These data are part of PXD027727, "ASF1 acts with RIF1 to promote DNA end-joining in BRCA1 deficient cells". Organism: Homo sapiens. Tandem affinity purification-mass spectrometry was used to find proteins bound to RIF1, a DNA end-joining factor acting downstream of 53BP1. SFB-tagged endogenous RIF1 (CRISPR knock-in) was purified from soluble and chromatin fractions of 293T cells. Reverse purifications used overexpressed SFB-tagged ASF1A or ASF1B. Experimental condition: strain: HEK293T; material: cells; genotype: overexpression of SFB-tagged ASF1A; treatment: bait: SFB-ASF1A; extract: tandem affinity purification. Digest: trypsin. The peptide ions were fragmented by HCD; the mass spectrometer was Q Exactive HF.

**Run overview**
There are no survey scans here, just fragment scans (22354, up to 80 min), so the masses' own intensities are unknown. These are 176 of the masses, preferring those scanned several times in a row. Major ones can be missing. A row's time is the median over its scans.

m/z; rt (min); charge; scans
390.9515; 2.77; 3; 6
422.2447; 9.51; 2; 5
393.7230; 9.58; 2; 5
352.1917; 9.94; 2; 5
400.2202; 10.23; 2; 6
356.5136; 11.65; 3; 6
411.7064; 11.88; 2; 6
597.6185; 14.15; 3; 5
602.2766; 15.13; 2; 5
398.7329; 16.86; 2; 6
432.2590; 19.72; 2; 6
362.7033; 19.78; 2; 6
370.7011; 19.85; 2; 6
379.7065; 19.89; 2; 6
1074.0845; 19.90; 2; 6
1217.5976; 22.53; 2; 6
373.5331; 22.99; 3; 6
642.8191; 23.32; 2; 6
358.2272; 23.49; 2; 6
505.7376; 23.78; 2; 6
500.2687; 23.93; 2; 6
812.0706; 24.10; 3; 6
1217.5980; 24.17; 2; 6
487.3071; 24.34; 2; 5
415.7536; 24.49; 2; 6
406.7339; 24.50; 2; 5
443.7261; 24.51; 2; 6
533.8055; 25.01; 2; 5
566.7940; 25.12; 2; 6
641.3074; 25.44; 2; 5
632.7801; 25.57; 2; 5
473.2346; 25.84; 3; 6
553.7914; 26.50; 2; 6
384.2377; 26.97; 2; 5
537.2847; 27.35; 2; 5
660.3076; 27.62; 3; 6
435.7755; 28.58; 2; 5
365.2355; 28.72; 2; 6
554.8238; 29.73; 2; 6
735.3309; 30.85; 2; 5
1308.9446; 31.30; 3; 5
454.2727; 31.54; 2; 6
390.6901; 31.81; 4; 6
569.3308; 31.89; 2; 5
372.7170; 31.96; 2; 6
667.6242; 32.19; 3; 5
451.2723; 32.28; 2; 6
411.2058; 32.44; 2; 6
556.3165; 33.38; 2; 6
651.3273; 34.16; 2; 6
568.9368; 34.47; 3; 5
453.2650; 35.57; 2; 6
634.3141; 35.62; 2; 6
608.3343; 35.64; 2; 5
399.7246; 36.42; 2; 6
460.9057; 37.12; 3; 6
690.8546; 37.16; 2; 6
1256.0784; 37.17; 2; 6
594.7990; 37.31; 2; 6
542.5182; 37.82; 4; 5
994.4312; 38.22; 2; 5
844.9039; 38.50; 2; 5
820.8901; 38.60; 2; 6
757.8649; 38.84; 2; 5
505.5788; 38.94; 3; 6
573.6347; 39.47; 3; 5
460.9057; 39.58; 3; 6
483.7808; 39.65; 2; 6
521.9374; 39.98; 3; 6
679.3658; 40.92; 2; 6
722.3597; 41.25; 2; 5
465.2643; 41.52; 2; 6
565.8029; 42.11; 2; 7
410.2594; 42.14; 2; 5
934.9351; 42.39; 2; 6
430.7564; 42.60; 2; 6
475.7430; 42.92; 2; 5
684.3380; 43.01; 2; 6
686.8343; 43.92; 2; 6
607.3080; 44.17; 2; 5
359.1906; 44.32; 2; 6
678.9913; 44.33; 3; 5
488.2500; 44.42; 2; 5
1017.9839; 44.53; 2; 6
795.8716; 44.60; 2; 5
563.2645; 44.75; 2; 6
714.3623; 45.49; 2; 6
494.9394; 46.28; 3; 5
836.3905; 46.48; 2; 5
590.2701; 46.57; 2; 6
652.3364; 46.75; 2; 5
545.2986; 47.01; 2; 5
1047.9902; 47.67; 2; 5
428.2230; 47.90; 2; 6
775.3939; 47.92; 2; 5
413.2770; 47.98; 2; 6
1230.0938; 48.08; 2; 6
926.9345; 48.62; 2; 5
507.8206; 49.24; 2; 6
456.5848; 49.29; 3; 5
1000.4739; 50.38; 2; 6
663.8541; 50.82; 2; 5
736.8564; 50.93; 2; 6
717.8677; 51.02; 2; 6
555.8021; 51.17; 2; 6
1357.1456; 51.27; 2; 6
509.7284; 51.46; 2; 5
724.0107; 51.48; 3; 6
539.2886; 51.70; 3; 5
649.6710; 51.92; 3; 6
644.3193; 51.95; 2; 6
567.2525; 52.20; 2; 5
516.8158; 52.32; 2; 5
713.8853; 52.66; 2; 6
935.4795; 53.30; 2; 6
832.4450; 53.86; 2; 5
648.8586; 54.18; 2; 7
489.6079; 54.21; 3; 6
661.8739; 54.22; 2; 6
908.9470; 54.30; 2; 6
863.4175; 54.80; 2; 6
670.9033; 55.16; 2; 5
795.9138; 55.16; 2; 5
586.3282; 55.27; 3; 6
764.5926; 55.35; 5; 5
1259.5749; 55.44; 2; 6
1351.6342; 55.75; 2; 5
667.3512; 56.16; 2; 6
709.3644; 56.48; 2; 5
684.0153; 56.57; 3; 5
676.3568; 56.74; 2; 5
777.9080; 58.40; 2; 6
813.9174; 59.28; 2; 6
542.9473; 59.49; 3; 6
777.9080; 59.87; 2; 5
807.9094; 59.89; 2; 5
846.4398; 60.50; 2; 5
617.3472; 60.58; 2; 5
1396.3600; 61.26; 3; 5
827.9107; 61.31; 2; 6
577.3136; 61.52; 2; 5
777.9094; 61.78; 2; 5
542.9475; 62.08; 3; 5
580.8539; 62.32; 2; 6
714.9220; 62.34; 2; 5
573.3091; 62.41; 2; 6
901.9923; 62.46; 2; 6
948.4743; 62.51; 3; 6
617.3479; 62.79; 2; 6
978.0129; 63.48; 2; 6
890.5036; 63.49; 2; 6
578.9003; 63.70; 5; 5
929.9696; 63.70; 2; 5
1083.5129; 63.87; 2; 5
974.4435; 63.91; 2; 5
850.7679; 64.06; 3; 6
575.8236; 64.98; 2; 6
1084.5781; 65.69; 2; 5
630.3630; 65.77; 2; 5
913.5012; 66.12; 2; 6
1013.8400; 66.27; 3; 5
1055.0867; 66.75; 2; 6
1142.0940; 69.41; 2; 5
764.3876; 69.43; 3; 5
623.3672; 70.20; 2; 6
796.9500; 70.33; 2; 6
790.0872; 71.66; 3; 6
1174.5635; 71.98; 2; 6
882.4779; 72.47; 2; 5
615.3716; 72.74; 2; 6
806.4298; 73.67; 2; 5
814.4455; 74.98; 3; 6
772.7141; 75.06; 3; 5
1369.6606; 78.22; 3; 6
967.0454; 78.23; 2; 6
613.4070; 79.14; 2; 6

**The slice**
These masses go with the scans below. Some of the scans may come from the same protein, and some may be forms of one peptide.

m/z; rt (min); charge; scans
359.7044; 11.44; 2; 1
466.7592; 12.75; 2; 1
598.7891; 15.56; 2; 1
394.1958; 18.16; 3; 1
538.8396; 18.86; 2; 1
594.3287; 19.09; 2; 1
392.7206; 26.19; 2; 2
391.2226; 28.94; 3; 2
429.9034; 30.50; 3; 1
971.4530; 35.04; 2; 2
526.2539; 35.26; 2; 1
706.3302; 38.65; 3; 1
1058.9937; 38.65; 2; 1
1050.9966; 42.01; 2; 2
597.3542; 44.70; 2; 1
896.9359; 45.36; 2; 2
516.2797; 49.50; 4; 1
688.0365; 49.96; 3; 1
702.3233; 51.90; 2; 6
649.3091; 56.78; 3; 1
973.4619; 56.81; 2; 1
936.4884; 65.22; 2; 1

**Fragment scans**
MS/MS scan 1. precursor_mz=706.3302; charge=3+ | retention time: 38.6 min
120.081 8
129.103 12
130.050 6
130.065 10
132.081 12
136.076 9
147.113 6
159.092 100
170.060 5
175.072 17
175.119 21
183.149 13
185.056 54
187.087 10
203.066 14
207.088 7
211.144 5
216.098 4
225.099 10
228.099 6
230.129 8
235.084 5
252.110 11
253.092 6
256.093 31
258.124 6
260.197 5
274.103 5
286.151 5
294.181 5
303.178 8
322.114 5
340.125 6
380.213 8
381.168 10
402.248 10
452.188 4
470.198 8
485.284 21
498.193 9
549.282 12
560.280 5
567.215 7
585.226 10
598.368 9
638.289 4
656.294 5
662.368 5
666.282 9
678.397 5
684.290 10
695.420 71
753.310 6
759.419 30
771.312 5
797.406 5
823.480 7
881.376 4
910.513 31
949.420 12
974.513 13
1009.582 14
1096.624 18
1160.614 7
Shortlist: {"DSAWGTSDHSVSQPIM(ox)VQR": "near certain, 99%"}
Source protein: Pumilio homolog 1 (PUM1, Q14671)
What each peak is: 159.092 [imm(W)]; 175.072 [a2]; 175.119 [y1]; 183.149 [int. PI-CO]; 185.056 [b2-H2O]; 203.066 [b2]; 207.088 [int. HS-H2O]; 211.144 [int. PI]; 216.098 [int. SQ]; 225.099 [int. HS]; 230.129 [int. AW-CO]; 253.092 [int. DH]; 256.093 [b3-H2O]; 258.124 [int. AW]; 274.103 [b3]; 286.151 [y2-NH3]; 303.178 [y2]; 322.114 [int. SDH-H2O]; 340.125 [int. SDH]; 380.213 [y6^2+]; 402.248 [y3]; 485.284 [y4-CH4SO]; 549.282 [y4]; 598.368 [y5-CH4SO]; 662.368 [y5]; 695.420 [y6-CH4SO]; 759.419 [y6]; 823.480 [y7-CH4SO]; 910.513 [y8-CH4SO]; 974.513 [y8]; 1009.582 [y9-CH4SO]; 1160.614 [y10]

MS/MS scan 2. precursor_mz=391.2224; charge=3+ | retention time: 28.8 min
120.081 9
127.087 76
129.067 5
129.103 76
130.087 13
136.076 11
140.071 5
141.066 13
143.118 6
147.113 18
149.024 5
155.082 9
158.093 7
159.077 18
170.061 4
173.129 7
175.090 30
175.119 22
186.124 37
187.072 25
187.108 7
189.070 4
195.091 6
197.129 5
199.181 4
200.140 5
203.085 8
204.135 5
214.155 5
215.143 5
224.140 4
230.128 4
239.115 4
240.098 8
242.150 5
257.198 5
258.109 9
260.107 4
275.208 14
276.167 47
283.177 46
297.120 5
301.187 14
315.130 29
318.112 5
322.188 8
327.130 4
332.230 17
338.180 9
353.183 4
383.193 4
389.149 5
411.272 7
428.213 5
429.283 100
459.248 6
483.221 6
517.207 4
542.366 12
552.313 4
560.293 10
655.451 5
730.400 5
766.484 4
Shortlist: {"AMGEQLLPGKK": "near certain, 99%"}
Source protein: Pumilio homolog 1 (PUM1, Q14671)
What each peak is: 129.103 [y1-H2O]; 130.087 [y1-NH3]; 147.113 [y1]; 175.090 [a2]; 203.085 [b2]; 215.143 [y4^2+]; 257.198 [y2-H2O]; 260.107 [b3]; 275.208 [y2]; 283.177 [int. PGK]; 297.120 [int. GEQ-H2O]; 315.130 [int. GEQ]; 318.112 [int. MGE]; 332.230 [y3]; 389.149 [b4]; 411.272 [y4-H2O]; 428.213 [int. GEQL]; 429.283 [y4]; 517.207 [b5]; 542.366 [y5]; 655.451 [y6]; 766.484 [y7-NH3]

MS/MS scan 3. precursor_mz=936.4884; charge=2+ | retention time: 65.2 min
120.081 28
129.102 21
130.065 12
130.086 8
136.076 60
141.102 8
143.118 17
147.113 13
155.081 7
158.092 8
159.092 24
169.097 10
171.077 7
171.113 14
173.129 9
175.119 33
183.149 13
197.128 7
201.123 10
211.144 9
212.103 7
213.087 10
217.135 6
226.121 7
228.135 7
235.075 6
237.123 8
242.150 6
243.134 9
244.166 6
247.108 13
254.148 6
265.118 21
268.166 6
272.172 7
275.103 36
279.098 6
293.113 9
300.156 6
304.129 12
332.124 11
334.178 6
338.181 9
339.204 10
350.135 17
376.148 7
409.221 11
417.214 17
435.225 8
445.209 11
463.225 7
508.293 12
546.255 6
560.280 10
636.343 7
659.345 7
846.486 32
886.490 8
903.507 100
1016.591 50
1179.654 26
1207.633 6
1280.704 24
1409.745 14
Shortlist: {"EYGLETYLGPLQVAYR": "near certain, 99%"}
Source protein: Ribosome-releasing factor 2, mitochondrial (GFM2, Q969S9)
What each peak is: 136.076 [imm(Y)]; 143.118 [int. GL-CO]; 155.081 [int. GP]; 158.092 [y1-NH3]; 171.113 [int. GL]; 175.119 [y1]; 183.149 [int. PL-CO]; 211.144 [int. PL]; 228.135 [int. QV]; 242.150 [int. LQ]; 243.134 [int. LE]; 265.118 [a2]; 268.166 [int. LGP]; 275.103 [b2-H2O]; 293.113 [b2]; 300.156 [int. GLE]; 332.124 [b3-H2O]; 334.178 [int. YGL]; 338.181 [y2]; 339.204 [int. PLQ]; 350.135 [b3]; 409.221 [y3]; 435.225 [int. TYLG]; 445.209 [b4-H2O]; 508.293 [y4]; 636.343 [y5]; 846.486 [y7]; 903.507 [y8]; 1016.591 [y9]; 1179.654 [y10]; 1280.704 [y11]; 1409.745 [y12]

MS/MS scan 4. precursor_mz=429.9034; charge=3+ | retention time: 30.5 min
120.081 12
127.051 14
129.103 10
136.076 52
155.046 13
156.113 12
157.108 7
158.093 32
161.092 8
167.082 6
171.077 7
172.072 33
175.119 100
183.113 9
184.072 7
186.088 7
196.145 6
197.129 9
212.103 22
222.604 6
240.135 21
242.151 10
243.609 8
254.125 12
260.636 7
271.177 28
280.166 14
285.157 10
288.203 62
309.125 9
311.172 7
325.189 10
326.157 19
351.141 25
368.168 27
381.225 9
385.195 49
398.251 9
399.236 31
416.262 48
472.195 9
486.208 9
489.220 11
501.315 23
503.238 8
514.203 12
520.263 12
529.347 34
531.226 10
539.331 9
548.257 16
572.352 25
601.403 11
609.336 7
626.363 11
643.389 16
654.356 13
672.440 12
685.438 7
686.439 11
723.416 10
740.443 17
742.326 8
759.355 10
Shortlist: {"NNRYPNLQLR": "near certain, 99%"}
Source protein: Pumilio homolog 1 (PUM1, Q14671)
What each peak is: 136.076 [imm(Y)]; 157.108 [y1-H2O]; 158.093 [y1-NH3]; 175.119 [y1]; 212.103 [int. PN]; 242.151 [int. LQ]; 271.177 [y2-NH3]; 288.203 [y2]; 325.189 [int. PNL]; 368.168 [b3-NH3]; 385.195 [b3]; 398.251 [y3-H2O]; 399.236 [y3-NH3]; 416.262 [y3]; 520.263 [a4]; 529.347 [y4]; 548.257 [b4]; 626.363 [y5-NH3]; 643.389 [y5]; 723.416 [y6-NH3]; 740.443 [y6]; 742.326 [b6-NH3]; 759.355 [b6]
Looks chimeric with: GNLANVIR, 2+, precursor 428.76. Ions: 172.072 [b2]; 285.157 [b3]; 501.315 [y4]; 572.352 [y5]; 685.438 [y6]

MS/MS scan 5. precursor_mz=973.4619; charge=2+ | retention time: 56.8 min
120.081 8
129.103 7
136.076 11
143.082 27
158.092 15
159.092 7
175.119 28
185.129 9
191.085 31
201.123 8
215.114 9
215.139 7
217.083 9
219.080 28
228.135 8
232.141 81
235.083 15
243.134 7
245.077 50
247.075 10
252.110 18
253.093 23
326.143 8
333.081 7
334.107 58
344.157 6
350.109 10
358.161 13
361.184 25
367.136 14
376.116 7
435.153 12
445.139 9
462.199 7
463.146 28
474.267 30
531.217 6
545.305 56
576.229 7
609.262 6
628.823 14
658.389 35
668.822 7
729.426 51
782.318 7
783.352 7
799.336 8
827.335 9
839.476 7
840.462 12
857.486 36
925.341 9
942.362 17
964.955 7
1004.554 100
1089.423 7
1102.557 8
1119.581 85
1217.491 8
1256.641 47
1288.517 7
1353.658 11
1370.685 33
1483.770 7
Shortlist: {"SMDELNHDFQALALEGR": "near certain, 99%"}
Source protein: Pumilio homolog 1 (PUM1, Q14671)
What each peak is: 120.081 [imm(F)]; 158.092 [y1-NH3]; 175.119 [y1]; 185.129 [int. AL]; 191.085 [a2]; 215.114 [y2-NH3]; 215.139 [int. EL-CO]; 217.083 [int. DE-CO]; 219.080 [b2]; 228.135 [int. LN]; 232.141 [y2]; 243.134 [int. EL]; 245.077 [int. DE]; 247.075 [int. MD]; 252.110 [int. NH]; 253.093 [int. HD]; 334.107 [b3]; 344.157 [y3-NH3]; 358.161 [int. DEL]; 361.184 [y3]; 367.136 [int. NHD]; 376.116 [int. MDE]; 435.153 [a4]; 445.139 [b4-H2O]; 462.199 [int. DFQA]; 463.146 [b4]; 474.267 [y4]; 545.305 [y5]; 576.229 [b5]; 628.823 [y11^2+]; 658.389 [y6]; 729.426 [y7]; 799.336 [a7]; 827.335 [b7]; 839.476 [y8-H2O]; 840.462 [y8-NH3]; 857.486 [y8]; 925.341 [b8-NH3]; 942.362 [b8]; 1004.554 [y9]; 1089.423 [b9]; 1102.557 [y10-NH3]; 1119.581 [y10]; 1217.491 [b10]; 1256.641 [y11]; 1288.517 [b11]; 1353.658 [y12-NH3]; 1370.685 [y12]; 1483.770 [y13]

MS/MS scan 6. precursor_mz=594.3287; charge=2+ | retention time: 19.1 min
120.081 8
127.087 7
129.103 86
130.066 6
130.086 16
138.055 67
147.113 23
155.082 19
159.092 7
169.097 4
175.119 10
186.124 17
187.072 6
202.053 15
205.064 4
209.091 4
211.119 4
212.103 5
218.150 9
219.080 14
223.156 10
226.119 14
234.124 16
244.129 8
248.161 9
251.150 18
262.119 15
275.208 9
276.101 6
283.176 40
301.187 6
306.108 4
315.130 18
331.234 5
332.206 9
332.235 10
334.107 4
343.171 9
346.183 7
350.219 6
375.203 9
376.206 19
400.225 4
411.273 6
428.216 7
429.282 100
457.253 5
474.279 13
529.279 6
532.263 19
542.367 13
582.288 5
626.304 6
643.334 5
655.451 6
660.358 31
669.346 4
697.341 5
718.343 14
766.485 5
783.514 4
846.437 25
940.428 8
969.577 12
Compared with scan 2, this peptide measures about 16.00 Da heavier. The peaks in common include that scan's y1, y2, y4, y5 and y6. Moved by the same mass: scan 2's b2 to 219.080, b3 to 276.101.
Shortlist: {"AM(ox)GEQLLPGKK": "near certain, 99%"}
Source protein: Pumilio homolog 1 (PUM1, Q14671)
What each peak is: 129.103 [y1-H2O]; 130.086 [y1-NH3]; 147.113 [y1]; 155.082 [b2-CH4SO]; 212.103 [b3-CH4SO]; 219.080 [b2]; 275.208 [y2]; 276.101 [b3]; 283.176 [int. PGK]; 315.130 [int. GEQ]; 334.107 [int. M(ox)GE]; 411.273 [y4-H2O]; 428.216 [int. GEQL]; 429.282 [y4]; 542.367 [y5]; 582.288 [b6-CH4SO]; 655.451 [y6]; 766.485 [y7-NH3]; 783.514 [y7]; 969.577 [y9]
Looks chimeric with: ARDPWAQDTK, 2+, precursor 594.30. Ions: 248.161 [y2]; 343.171 [b3]; 626.304 [b5]; 697.341 [b6]; 940.428 [b8]

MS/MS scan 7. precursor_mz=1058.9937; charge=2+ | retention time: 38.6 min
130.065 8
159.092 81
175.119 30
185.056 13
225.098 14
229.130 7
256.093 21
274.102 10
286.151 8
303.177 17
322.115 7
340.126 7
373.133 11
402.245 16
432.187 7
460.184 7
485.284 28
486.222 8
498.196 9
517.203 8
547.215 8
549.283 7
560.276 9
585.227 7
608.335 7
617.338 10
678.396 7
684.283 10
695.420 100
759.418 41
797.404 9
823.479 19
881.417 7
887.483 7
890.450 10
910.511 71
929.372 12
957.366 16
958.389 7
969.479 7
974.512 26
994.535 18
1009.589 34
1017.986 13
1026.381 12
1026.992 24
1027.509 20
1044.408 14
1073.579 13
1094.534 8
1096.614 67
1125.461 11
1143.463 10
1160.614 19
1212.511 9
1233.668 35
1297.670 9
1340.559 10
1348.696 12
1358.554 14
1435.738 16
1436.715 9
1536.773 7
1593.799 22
Same neutral mass as scan 1, at another charge and at about the same time. Recurring here: scan 1's b3, y1, y2, y3, y4, y6, y8 and y10.
Shortlist: {"DSAWGTSDHSVSQPIM(ox)VQR": "near certain, 99%"}
Source protein: Pumilio homolog 1 (PUM1, Q14671)
What each peak is: 159.092 [imm(W)]; 175.119 [y1]; 185.056 [b2-H2O]; 256.093 [b3-H2O]; 274.102 [b3]; 286.151 [y2-NH3]; 303.177 [y2]; 322.115 [int. SDH-H2O]; 340.126 [int. SDH]; 402.245 [y3]; 432.187 [a4]; 460.184 [b4]; 485.284 [y4-CH4SO]; 517.203 [b5]; 549.283 [y4]; 695.420 [y6-CH4SO]; 759.418 [y6]; 823.479 [y7-CH4SO]; 887.483 [y7]; 910.511 [y8-CH4SO]; 929.372 [a9]; 957.366 [b9]; 974.512 [y8]; 1026.381 [b10-H2O]; 1026.992 [precursor-CH4SO^2+]; 1044.408 [b10]; 1073.579 [y9]; 1096.614 [y10-CH4SO]; 1125.461 [b11-H2O]; 1143.463 [b11]; 1160.614 [y10]; 1212.511 [b12-H2O]; 1233.668 [y11-CH4SO]; 1297.670 [y11]; 1340.559 [b13-H2O]; 1348.696 [y12-CH4SO]; 1358.554 [b13]; 1435.738 [y13-CH4SO]; 1536.773 [y14-CH4SO]; 1593.799 [y15-CH4SO]

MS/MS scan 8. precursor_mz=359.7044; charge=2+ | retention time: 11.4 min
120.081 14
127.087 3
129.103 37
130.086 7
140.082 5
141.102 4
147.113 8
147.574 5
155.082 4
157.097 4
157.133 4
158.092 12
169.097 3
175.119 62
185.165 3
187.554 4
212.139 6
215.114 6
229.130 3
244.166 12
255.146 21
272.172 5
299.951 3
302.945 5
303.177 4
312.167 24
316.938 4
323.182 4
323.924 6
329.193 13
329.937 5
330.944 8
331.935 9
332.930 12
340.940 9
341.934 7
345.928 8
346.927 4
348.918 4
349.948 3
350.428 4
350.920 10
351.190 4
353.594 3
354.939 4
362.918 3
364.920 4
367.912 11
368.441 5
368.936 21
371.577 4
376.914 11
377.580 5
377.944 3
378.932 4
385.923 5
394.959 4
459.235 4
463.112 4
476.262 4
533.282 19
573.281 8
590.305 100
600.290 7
Shortlist: {"KGGFGPR": "near certain, 99%"}
Source protein: Pumilio homolog 1 (PUM1, Q14671)
What each peak is: 120.081 [imm(F)]; 127.087 [int. GP-CO]; 155.082 [int. GP]; 158.092 [y1-NH3]; 169.097 [b2-NH3]; 175.119 [y1]; 215.114 [b5-H2O^2+]; 255.146 [y2-NH3]; 272.172 [y2]; 312.167 [y3-NH3]; 329.193 [y3]; 351.190 [precursor-NH3^2+]; 459.235 [y4-NH3]; 476.262 [y4]; 533.282 [y5]; 573.281 [y6-NH3]; 590.305 [y6]

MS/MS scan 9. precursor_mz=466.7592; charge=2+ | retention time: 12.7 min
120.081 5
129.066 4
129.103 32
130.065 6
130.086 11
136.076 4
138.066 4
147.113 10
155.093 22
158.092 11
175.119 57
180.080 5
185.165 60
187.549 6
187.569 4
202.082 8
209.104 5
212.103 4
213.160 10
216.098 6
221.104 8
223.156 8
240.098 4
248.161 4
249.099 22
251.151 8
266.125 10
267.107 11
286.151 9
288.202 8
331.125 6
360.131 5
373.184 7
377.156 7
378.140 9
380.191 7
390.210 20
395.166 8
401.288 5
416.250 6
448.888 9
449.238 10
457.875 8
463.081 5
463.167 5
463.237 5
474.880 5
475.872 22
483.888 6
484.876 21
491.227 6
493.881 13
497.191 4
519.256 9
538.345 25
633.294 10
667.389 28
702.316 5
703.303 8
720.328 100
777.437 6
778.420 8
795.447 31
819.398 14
Shortlist: {"HQEHILR": "near certain, 99%"}
Source protein: Transcription intermediary factor 1-beta (TRIM28, Q13263)
What each peak is: 158.092 [y1-NH3]; 175.119 [y1]; 249.099 [b2-NH3]; 266.125 [b2]; 288.202 [y2]; 377.156 [b3-H2O]; 378.140 [b3-NH3]; 380.191 [int. EHI]; 395.166 [b3]; 401.288 [y3]; 538.345 [y4]; 667.389 [y5]; 777.437 [y6-H2O]; 778.420 [y6-NH3]; 795.447 [y6]
Looks chimeric with: LVSNESQR, 2+, precursor 466.74. Ions: 213.160 [b2]; 390.210 [y3]; 519.256 [y4]; 633.294 [y5]; 720.328 [y6]; 819.398 [y7]

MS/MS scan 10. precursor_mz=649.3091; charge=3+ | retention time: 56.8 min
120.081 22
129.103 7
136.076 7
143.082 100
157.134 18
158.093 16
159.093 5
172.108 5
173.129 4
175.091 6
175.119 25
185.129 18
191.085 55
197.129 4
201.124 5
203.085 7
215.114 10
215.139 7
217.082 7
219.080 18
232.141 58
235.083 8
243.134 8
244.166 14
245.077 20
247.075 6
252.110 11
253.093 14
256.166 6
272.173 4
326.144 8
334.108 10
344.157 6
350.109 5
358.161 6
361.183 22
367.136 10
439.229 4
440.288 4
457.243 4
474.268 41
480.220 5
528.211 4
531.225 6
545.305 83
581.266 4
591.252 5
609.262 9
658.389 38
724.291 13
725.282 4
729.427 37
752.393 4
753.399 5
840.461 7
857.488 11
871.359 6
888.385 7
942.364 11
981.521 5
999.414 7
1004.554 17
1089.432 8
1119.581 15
The same neutral mass as scan 5, in a different charge state and at about the same time. Shared peaks include that scan's y3, y4, y5, y6, y7, y8, y9 and y10.
Shortlist: {"SMDELNHDFQALALEGR": "near certain, 99%"}
Source protein: Pumilio homolog 1 (PUM1, Q14671)
What each peak is: 120.081 [imm(F)]; 157.134 [int. AL-CO]; 158.093 [y1-NH3]; 175.119 [y1]; 185.129 [int. AL]; 191.085 [a2]; 215.114 [y2-NH3]; 215.139 [int. EL-CO]; 217.082 [int. DE-CO]; 219.080 [b2]; 232.141 [y2]; 243.134 [int. EL]; 245.077 [int. DE]; 247.075 [int. MD]; 252.110 [int. NH]; 253.093 [int. HD]; 256.166 [int. ALA]; 334.108 [b3]; 344.157 [y3-NH3]; 358.161 [int. DEL]; 361.183 [y3]; 367.136 [int. NHD]; 457.243 [y4-NH3]; 474.268 [y4]; 480.220 [int. LNHD]; 545.305 [y5]; 658.389 [y6]; 729.427 [y7]; 840.461 [y8-NH3]; 857.488 [y8]; 942.364 [b8]; 1004.554 [y9]; 1089.432 [b9]; 1119.581 [y10]

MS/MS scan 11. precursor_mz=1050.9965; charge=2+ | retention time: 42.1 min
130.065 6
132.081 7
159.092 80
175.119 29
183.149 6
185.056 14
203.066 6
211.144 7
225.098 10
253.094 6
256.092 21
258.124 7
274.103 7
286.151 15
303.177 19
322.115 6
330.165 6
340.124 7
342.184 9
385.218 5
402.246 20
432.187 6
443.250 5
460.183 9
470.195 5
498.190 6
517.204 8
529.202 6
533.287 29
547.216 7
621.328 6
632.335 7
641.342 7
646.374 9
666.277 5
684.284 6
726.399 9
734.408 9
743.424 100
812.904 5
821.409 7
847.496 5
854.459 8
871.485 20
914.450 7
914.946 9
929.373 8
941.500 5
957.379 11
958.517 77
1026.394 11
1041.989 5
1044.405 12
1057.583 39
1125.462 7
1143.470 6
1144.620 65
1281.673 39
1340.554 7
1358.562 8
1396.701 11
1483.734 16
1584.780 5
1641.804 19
Compared with scan 1, the neutral mass is about 15.99 Da lighter. Shared peaks include scan 1's b2, b3, y1, y2 and y3. Shifted by that mass: scan 1's y4 to 533.287, y5 to 646.374, y6 to 743.424, y8 to 958.517, y10 to 1144.620.
Shortlist: {"DSAWGTSDHSVSQPIMVQR": "near certain, 99%"}
Source protein: Pumilio homolog 1 (PUM1, Q14671)
What each peak is: 159.092 [imm(W)]; 175.119 [y1]; 183.149 [int. PI-CO]; 185.056 [b2-H2O]; 203.066 [b2]; 211.144 [int. PI]; 225.098 [int. HS]; 253.094 [int. DH]; 256.092 [b3-H2O]; 258.124 [int. AW]; 274.103 [b3]; 286.151 [y2-NH3]; 303.177 [y2]; 322.115 [int. SDH-H2O]; 340.124 [int. SDH]; 342.184 [int. PIM]; 385.218 [y3-NH3]; 402.246 [y3]; 432.187 [a4]; 460.183 [b4]; 517.204 [b5]; 533.287 [y4]; 632.335 [y11-H2O^2+]; 641.342 [y11^2+]; 646.374 [y5]; 726.399 [y6-NH3]; 743.424 [y6]; 821.409 [y15^2+]; 854.459 [y7-NH3]; 871.485 [y7]; 914.450 [y16^2+]; 914.946 [y16^2+ 13C]; 929.373 [a9]; 957.379 [b9]; 958.517 [y8]; 1026.394 [b10-H2O]; 1041.989 [precursor-H2O^2+]; 1044.405 [b10]; 1057.583 [y9]; 1125.462 [b11-H2O]; 1143.470 [b11]; 1144.620 [y10]; 1281.673 [y11]; 1340.554 [b13-H2O]; 1358.562 [b13]; 1396.701 [y12]; 1483.734 [y13]; 1584.780 [y14]; 1641.804 [y15]

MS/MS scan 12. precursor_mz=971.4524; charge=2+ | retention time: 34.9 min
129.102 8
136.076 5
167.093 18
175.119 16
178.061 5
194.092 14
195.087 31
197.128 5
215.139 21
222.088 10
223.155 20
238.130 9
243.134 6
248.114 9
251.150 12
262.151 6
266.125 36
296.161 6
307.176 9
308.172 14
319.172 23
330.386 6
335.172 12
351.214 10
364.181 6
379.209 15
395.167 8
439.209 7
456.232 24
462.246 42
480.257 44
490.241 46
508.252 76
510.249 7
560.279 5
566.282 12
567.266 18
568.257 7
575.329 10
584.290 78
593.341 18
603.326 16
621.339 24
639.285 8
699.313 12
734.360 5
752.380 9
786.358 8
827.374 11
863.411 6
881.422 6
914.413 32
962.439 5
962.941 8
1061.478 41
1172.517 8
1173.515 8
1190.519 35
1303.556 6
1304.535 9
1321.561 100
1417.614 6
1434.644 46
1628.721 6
Shortlist: {"EIAGHIMEFSQDQHGSR": "near certain, 99%"}
Source protein: Pumilio homolog 1 (PUM1, Q14671)
What each peak is: 167.093 [int. GH-CO]; 175.119 [y1]; 195.087 [int. GH]; 215.139 [a2]; 223.155 [int. HI-CO]; 238.130 [int. QH-CO]; 243.134 [b2]; 251.150 [int. HI]; 262.151 [y2]; 266.125 [int. QH]; 296.161 [b3-H2O]; 308.172 [int. GHI]; 319.172 [y3]; 379.209 [int. IAGH]; 439.209 [y4-NH3]; 456.232 [y4]; 480.257 [a5]; 490.241 [b5-H2O]; 508.252 [b5]; 566.282 [y5-H2O]; 567.266 [y5-NH3]; 584.290 [y5]; 593.341 [a6]; 603.326 [b6-H2O]; 621.339 [b6]; 699.313 [y6]; 734.360 [b7-H2O]; 752.380 [b7]; 786.358 [y13^2+]; 827.374 [y7]; 863.411 [b8-H2O]; 881.422 [b8]; 914.413 [y8]; 962.439 [precursor-H2O^2+]; 962.941 [precursor-NH3^2+]; 1061.478 [y9]; 1172.517 [y10-H2O]; 1173.515 [y10-H2O 13C]; 1190.519 [y10]; 1303.556 [y11-H2O]; 1304.535 [y11-NH3]; 1321.561 [y11]; 1417.614 [y12-NH3]; 1434.644 [y12]; 1628.721 [y14]

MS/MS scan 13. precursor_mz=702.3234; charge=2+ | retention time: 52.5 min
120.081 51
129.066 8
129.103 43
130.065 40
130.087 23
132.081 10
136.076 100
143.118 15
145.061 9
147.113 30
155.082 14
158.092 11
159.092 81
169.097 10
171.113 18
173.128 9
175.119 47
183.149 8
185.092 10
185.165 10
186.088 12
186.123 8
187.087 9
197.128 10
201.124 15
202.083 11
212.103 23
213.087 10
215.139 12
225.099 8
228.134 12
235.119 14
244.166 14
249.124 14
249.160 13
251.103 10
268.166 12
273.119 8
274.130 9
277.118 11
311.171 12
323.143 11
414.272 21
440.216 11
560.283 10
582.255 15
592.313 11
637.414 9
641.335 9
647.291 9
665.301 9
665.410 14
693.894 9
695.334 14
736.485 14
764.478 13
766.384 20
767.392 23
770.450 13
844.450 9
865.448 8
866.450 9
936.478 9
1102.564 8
Shortlist: no peptide assigned

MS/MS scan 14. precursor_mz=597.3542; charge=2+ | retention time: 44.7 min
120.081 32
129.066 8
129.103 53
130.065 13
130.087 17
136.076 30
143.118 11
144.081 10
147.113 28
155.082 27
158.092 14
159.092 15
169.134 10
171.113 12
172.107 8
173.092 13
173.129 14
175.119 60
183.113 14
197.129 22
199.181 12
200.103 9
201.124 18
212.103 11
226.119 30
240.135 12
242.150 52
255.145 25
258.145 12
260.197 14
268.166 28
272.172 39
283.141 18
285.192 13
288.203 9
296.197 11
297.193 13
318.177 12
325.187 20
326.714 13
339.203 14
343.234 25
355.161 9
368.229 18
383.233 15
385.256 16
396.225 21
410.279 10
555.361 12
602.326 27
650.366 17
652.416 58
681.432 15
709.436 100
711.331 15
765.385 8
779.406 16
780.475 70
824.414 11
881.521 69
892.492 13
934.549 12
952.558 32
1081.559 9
Shortlist: {"AGLATAGPGLLPR": "near certain, 99%"}
Source protein: Trinucleotide repeat-containing gene 18 protein (TNRC18, O15417)
What each peak is: 129.066 [b2]; 143.118 [int. GL-CO]; 155.082 [int. GP]; 158.092 [y1-NH3]; 171.113 [int. GL]; 173.092 [int. AT]; 175.119 [y1]; 212.103 [int. GPG]; 226.119 [int. AGP]; 242.150 [b3]; 255.145 [y2-NH3]; 268.166 [int. PGL]; 272.172 [y2]; 283.141 [int. AGPG]; 325.187 [int. GPGL]; 326.714 [y6^2+]; 368.229 [y3-NH3]; 385.256 [y3]; 396.225 [b5-H2O]; 555.361 [y5]; 652.416 [y6]; 709.436 [y7]; 780.475 [y8]; 881.521 [y9]; 934.549 [y10-H2O]; 952.558 [y10]

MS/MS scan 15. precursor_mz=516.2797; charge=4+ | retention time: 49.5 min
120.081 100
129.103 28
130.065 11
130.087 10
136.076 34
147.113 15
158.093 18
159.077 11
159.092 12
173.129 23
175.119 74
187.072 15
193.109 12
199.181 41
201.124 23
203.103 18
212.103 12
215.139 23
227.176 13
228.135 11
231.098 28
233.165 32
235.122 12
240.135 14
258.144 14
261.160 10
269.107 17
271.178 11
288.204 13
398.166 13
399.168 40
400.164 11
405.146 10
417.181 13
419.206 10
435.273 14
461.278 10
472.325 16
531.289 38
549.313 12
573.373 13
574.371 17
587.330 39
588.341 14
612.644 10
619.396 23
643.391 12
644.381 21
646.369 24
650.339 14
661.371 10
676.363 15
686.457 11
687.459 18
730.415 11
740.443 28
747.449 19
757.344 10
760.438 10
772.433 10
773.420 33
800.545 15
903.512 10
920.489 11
Compared with scan 4, the neutral mass is about 774.40 Da heavier. The peaks in common include that scan's y1, y2, y5 and y6.
Shortlist: {"LLEDFRN(deam)NRYPNLQLR": "very likely, 90%", "LLEDFRNNRYPNLQLR at M+1": "long shot, 5%"}
Either deamidation, or the instrument picked a heavier isotope.
Source protein: Pumilio homolog 1 (PUM1, Q14671)
What each peak is (top candidate): 120.081 [imm(F)]; 136.076 [imm(Y)]; 158.093 [y1-NH3]; 175.119 [y1]; 199.181 [a2]; 227.176 [b2]; 271.178 [y2-NH3]; 288.204 [y2]; 419.206 [int. DFR]; 531.289 [y12^3+]; 587.330 [y9^2+]; 612.644 [y14^3+]; 643.391 [y5]; 650.339 [y15^3+]; 740.443 [y6]; 903.512 [y7]

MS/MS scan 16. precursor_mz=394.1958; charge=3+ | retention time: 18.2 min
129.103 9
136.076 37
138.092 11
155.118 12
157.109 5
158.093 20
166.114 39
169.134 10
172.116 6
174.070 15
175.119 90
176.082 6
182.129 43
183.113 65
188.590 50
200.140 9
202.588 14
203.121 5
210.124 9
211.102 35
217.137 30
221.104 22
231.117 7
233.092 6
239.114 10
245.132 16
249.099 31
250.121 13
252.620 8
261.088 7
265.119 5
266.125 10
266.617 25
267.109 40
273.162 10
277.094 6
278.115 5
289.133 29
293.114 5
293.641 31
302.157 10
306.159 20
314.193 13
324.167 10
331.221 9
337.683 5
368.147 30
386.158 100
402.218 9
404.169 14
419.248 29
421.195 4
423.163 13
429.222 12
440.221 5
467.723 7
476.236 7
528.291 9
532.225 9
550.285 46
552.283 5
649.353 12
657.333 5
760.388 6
Shortlist: {"HEHQVMLMR": "near certain, 99%"}
Source protein: Non-POU domain-containing octamer-binding protein (NONO, Q15233)
What each peak is: 157.109 [y1-H2O]; 158.093 [y1-NH3]; 175.119 [y1]; 202.588 [b3^2+]; 203.121 [int. VM-CO]; 210.124 [y3^2+]; 217.137 [int. ML-CO]; 231.117 [int. VM]; 239.114 [a2]; 245.132 [int. ML]; 249.099 [b2-H2O]; 266.125 [int. HQ]; 266.617 [b4^2+]; 267.109 [b2]; 289.133 [y2-NH3]; 306.159 [y2]; 386.158 [b3-H2O]; 402.218 [y3-NH3]; 404.169 [b3]; 419.248 [y3]; 532.225 [b4]; 550.285 [y4]; 649.353 [y5]; 760.388 [y6-NH3]

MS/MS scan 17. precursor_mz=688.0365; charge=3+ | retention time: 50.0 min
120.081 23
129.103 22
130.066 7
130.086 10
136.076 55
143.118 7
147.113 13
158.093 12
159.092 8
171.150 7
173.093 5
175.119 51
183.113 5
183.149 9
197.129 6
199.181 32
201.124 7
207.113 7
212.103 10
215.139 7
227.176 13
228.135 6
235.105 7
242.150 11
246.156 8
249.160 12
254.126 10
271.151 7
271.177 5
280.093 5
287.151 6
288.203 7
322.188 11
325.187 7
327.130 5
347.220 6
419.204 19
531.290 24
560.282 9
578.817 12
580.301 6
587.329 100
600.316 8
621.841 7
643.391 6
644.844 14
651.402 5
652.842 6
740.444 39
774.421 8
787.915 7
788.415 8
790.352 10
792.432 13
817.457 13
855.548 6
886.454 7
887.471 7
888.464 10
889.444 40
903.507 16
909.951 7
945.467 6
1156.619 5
The same neutral mass as scan 15, at another charge and at about the same time. Shared peaks include scan 15's b2, y1, y2, y5, y6, y7 and y9^2+.
Shortlist: {"LLEDFRN(deam)NRYPNLQLR": "near certain, 99%"}
Source protein: Pumilio homolog 1 (PUM1, Q14671)
What each peak is: 120.081 [imm(F)]; 136.076 [imm(Y)]; 158.093 [y1-NH3]; 175.119 [y1]; 199.181 [a2]; 212.103 [int. PN]; 227.176 [b2]; 228.135 [int. NL]; 242.150 [int. LQ]; 271.151 [int. NR]; 271.177 [y2-NH3]; 288.203 [y2]; 325.187 [int. PNL]; 419.204 [int. DFR]; 578.817 [y9-NH3^2+]; 580.301 [b9^2+]; 587.329 [y9^2+]; 643.391 [y5]; 644.844 [y10^2+]; 740.444 [y6]; 774.421 [b6]; 787.915 [y12-NH3^2+]; 788.415 [y12-NH3^2+ 13C]; 889.444 [b7]; 903.507 [y7]; 909.951 [y14-NH3^2+]; 1156.619 [y9-NH3]

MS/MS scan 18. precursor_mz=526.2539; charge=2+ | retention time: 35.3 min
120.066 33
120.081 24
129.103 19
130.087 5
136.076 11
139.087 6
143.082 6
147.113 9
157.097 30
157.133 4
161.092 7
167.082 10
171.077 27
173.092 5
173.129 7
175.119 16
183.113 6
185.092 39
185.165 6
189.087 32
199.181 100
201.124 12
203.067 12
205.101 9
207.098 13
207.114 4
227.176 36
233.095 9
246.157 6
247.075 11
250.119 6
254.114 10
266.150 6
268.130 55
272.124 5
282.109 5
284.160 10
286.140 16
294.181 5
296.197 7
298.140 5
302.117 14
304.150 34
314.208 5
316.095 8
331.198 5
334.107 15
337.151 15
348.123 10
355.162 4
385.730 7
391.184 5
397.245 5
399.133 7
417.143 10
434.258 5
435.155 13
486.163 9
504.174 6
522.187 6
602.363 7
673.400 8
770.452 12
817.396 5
Shortlist: unassigned

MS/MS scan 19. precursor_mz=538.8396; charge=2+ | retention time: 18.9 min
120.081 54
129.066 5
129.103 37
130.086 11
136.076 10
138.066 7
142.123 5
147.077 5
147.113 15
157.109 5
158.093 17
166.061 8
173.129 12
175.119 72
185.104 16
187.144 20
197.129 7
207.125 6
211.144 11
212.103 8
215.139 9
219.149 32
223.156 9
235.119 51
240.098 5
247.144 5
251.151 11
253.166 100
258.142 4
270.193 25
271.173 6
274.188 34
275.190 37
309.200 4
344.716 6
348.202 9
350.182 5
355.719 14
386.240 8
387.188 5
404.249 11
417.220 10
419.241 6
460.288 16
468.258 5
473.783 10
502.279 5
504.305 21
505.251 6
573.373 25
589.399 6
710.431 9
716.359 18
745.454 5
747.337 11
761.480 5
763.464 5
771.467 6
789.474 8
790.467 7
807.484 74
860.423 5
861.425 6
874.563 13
Shortlist: {"IRPHIATLR": "near certain, 99%"}
Source protein: Pumilio homolog 1 (PUM1, Q14671)
What each peak is: 157.109 [y1-H2O]; 158.093 [y1-NH3]; 175.119 [y1]; 187.144 [int. TL-CO]; 197.129 [int. TL-H2O]; 207.125 [int. PH-CO]; 215.139 [int. TL]; 223.156 [int. HI-CO]; 235.119 [int. PH]; 251.151 [int. HI]; 253.166 [b2-NH3]; 270.193 [b2]; 271.173 [y2-NH3]; 309.200 [b5^2+]; 344.716 [b6^2+]; 348.202 [int. PHI]; 355.719 [y6^2+]; 386.240 [b7-H2O^2+]; 404.249 [y7^2+]; 419.241 [int. PHIA]; 460.288 [y4]; 473.783 [y8-NH3^2+]; 504.305 [b4]; 573.373 [y5]; 710.431 [y6]; 761.480 [a7]; 771.467 [b7-H2O]; 789.474 [b7]; 807.484 [y7]

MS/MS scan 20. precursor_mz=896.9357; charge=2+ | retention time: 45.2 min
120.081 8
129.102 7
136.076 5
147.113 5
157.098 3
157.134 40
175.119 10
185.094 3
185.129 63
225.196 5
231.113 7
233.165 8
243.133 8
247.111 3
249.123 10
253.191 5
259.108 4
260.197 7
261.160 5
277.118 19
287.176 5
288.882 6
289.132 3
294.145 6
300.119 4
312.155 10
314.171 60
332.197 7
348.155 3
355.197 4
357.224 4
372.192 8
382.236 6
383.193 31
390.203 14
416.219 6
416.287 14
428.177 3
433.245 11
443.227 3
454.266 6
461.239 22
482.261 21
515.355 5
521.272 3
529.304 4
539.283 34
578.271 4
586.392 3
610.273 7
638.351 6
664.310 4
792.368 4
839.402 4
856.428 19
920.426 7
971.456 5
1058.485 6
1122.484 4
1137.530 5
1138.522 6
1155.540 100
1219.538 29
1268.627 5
Shortlist: {"ALEFIPSDQQNEM(ox)VR": "near certain, 99%"}
Source protein: Pumilio homolog 1 (PUM1, Q14671)
What each peak is: 120.081 [imm(F)]; 157.134 [a2]; 175.119 [y1]; 185.129 [b2]; 300.119 [int. PSD]; 314.171 [b3]; 357.224 [y3-CH4SO]; 372.192 [int. LEF-H2O]; 390.203 [int. LEF]; 428.177 [int. PSDQ]; 433.245 [a4]; 443.227 [b4-H2O]; 461.239 [b4]; 578.271 [y10-CH4SO^2+]; 610.273 [y10^2+]; 664.310 [y5]; 792.368 [y6]; 856.428 [y7-CH4SO]; 920.426 [y7]; 971.456 [y8-CH4SO]; 1058.485 [y9-CH4SO]; 1122.484 [y9]; 1155.540 [y10-CH4SO]; 1219.538 [y10]; 1268.627 [y11-CH4SO]

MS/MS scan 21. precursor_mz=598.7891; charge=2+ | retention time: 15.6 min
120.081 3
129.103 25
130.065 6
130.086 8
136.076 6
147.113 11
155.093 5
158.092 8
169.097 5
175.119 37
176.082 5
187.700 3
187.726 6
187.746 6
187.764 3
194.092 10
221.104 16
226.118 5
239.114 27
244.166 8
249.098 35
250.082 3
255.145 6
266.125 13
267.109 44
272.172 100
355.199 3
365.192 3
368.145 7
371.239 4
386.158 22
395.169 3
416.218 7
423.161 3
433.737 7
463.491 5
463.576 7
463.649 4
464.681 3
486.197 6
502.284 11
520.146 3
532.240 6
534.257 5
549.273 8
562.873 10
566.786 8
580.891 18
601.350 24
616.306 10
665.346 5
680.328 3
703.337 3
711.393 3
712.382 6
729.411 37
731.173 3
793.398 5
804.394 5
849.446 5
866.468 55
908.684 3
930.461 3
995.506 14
Compared with scan 16, the neutral mass is about 16.00 Da heavier. The peaks in common include scan 16's b2 and y1. Moved by the same mass: scan 16's y5 to 665.346.
Shortlist: {"HEHQVM(ox)LMR": "likely, 80%", "HEHQVMLM(ox)R": "long shot, 15%"}
Localization is not certain.
Source protein: Non-POU domain-containing octamer-binding protein (NONO, Q15233)
What each peak is (top candidate): 158.092 [y1-NH3]; 175.119 [y1]; 239.114 [a2]; 249.098 [b2-H2O]; 267.109 [b2]; 365.192 [int. HQV]; 386.158 [b3-H2O]; 395.169 [int. EHQ]; 566.786 [precursor-CH4SO^2+]; 601.350 [y5-CH4SO]; 665.346 [y5]; 729.411 [y6-CH4SO]; 793.398 [y6]; 866.468 [y7-CH4SO]; 930.461 [y7]; 995.506 [y8-CH4SO]

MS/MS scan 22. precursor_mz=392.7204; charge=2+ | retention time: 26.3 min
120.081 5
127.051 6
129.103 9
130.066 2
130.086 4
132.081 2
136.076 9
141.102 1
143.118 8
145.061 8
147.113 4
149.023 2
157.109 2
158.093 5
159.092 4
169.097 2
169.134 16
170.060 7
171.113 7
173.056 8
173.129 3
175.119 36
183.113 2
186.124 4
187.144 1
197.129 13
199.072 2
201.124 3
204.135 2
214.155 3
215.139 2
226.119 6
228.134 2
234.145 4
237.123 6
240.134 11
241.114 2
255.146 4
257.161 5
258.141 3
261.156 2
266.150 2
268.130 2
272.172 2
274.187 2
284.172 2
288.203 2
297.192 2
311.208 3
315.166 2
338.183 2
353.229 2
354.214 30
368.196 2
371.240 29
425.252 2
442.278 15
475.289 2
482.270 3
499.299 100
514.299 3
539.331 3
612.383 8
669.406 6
Shortlist: {"DGLLNPR": "near certain, 98%"}
Source protein: Queuosine 5'-phosphate N-glycosylase/hydrolase (QNG1, Q5T6V5)
What each peak is: 143.118 [int. GL-CO]; 145.061 [a2]; 157.109 [y1-H2O]; 158.093 [y1-NH3]; 171.113 [int. GL]; 173.056 [b2]; 175.119 [y1]; 228.134 [int. LN]; 255.146 [y2-NH3]; 268.130 [b3-H2O]; 272.172 [y2]; 482.270 [y4-NH3]; 499.299 [y4]; 612.383 [y5]; 669.406 [y6]

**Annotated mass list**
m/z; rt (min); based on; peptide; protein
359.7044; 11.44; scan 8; KGGFGPR; PUM1
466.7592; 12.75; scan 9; HQEHILR; TRIM28
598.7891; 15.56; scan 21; HEHQVM(ox)LMR (site uncertain); NONO
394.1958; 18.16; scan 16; HEHQVMLMR; NONO
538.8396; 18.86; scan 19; IRPHIATLR; PUM1
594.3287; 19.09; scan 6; AM(ox)GEQLLPGKK; PUM1
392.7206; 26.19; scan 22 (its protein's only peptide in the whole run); DGLLNPR; QNG1 (rests on one peptide)
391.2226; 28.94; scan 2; AMGEQLLPGKK; PUM1
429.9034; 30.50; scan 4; NNRYPNLQLR; PUM1
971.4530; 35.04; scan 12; EIAGHIMEFSQDQHGSR; PUM1
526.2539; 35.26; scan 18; unassigned; -
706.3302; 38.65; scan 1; DSAWGTSDHSVSQPIM(ox)VQR; PUM1
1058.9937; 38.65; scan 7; DSAWGTSDHSVSQPIM(ox)VQR; PUM1
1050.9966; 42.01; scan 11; DSAWGTSDHSVSQPIMVQR; PUM1
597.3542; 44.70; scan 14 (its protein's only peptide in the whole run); AGLATAGPGLLPR; TNRC18 (rests on one peptide)
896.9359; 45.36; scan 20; ALEFIPSDQQNEM(ox)VR; PUM1
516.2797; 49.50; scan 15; LLEDFRN(deam)NRYPNLQLR; PUM1
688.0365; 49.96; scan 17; LLEDFRN(deam)NRYPNLQLR; PUM1
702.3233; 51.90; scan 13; unassigned; -
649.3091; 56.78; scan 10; SMDELNHDFQALALEGR; PUM1
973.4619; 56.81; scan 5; SMDELNHDFQALALEGR; PUM1
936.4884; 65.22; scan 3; EYGLETYLGPLQVAYR; GFM2

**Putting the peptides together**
- Scans 1, 2, 4, 5, 6, 7, 8, 10, 11, 12, 15, 17, 19 and 20: 9 peptides of Pumilio homolog 1 (PUM1, Q14671). These scans cover residues 124-151, 174-192, 237-243, 832-864, 941-955 and 1144-1152 of its 1186 residues.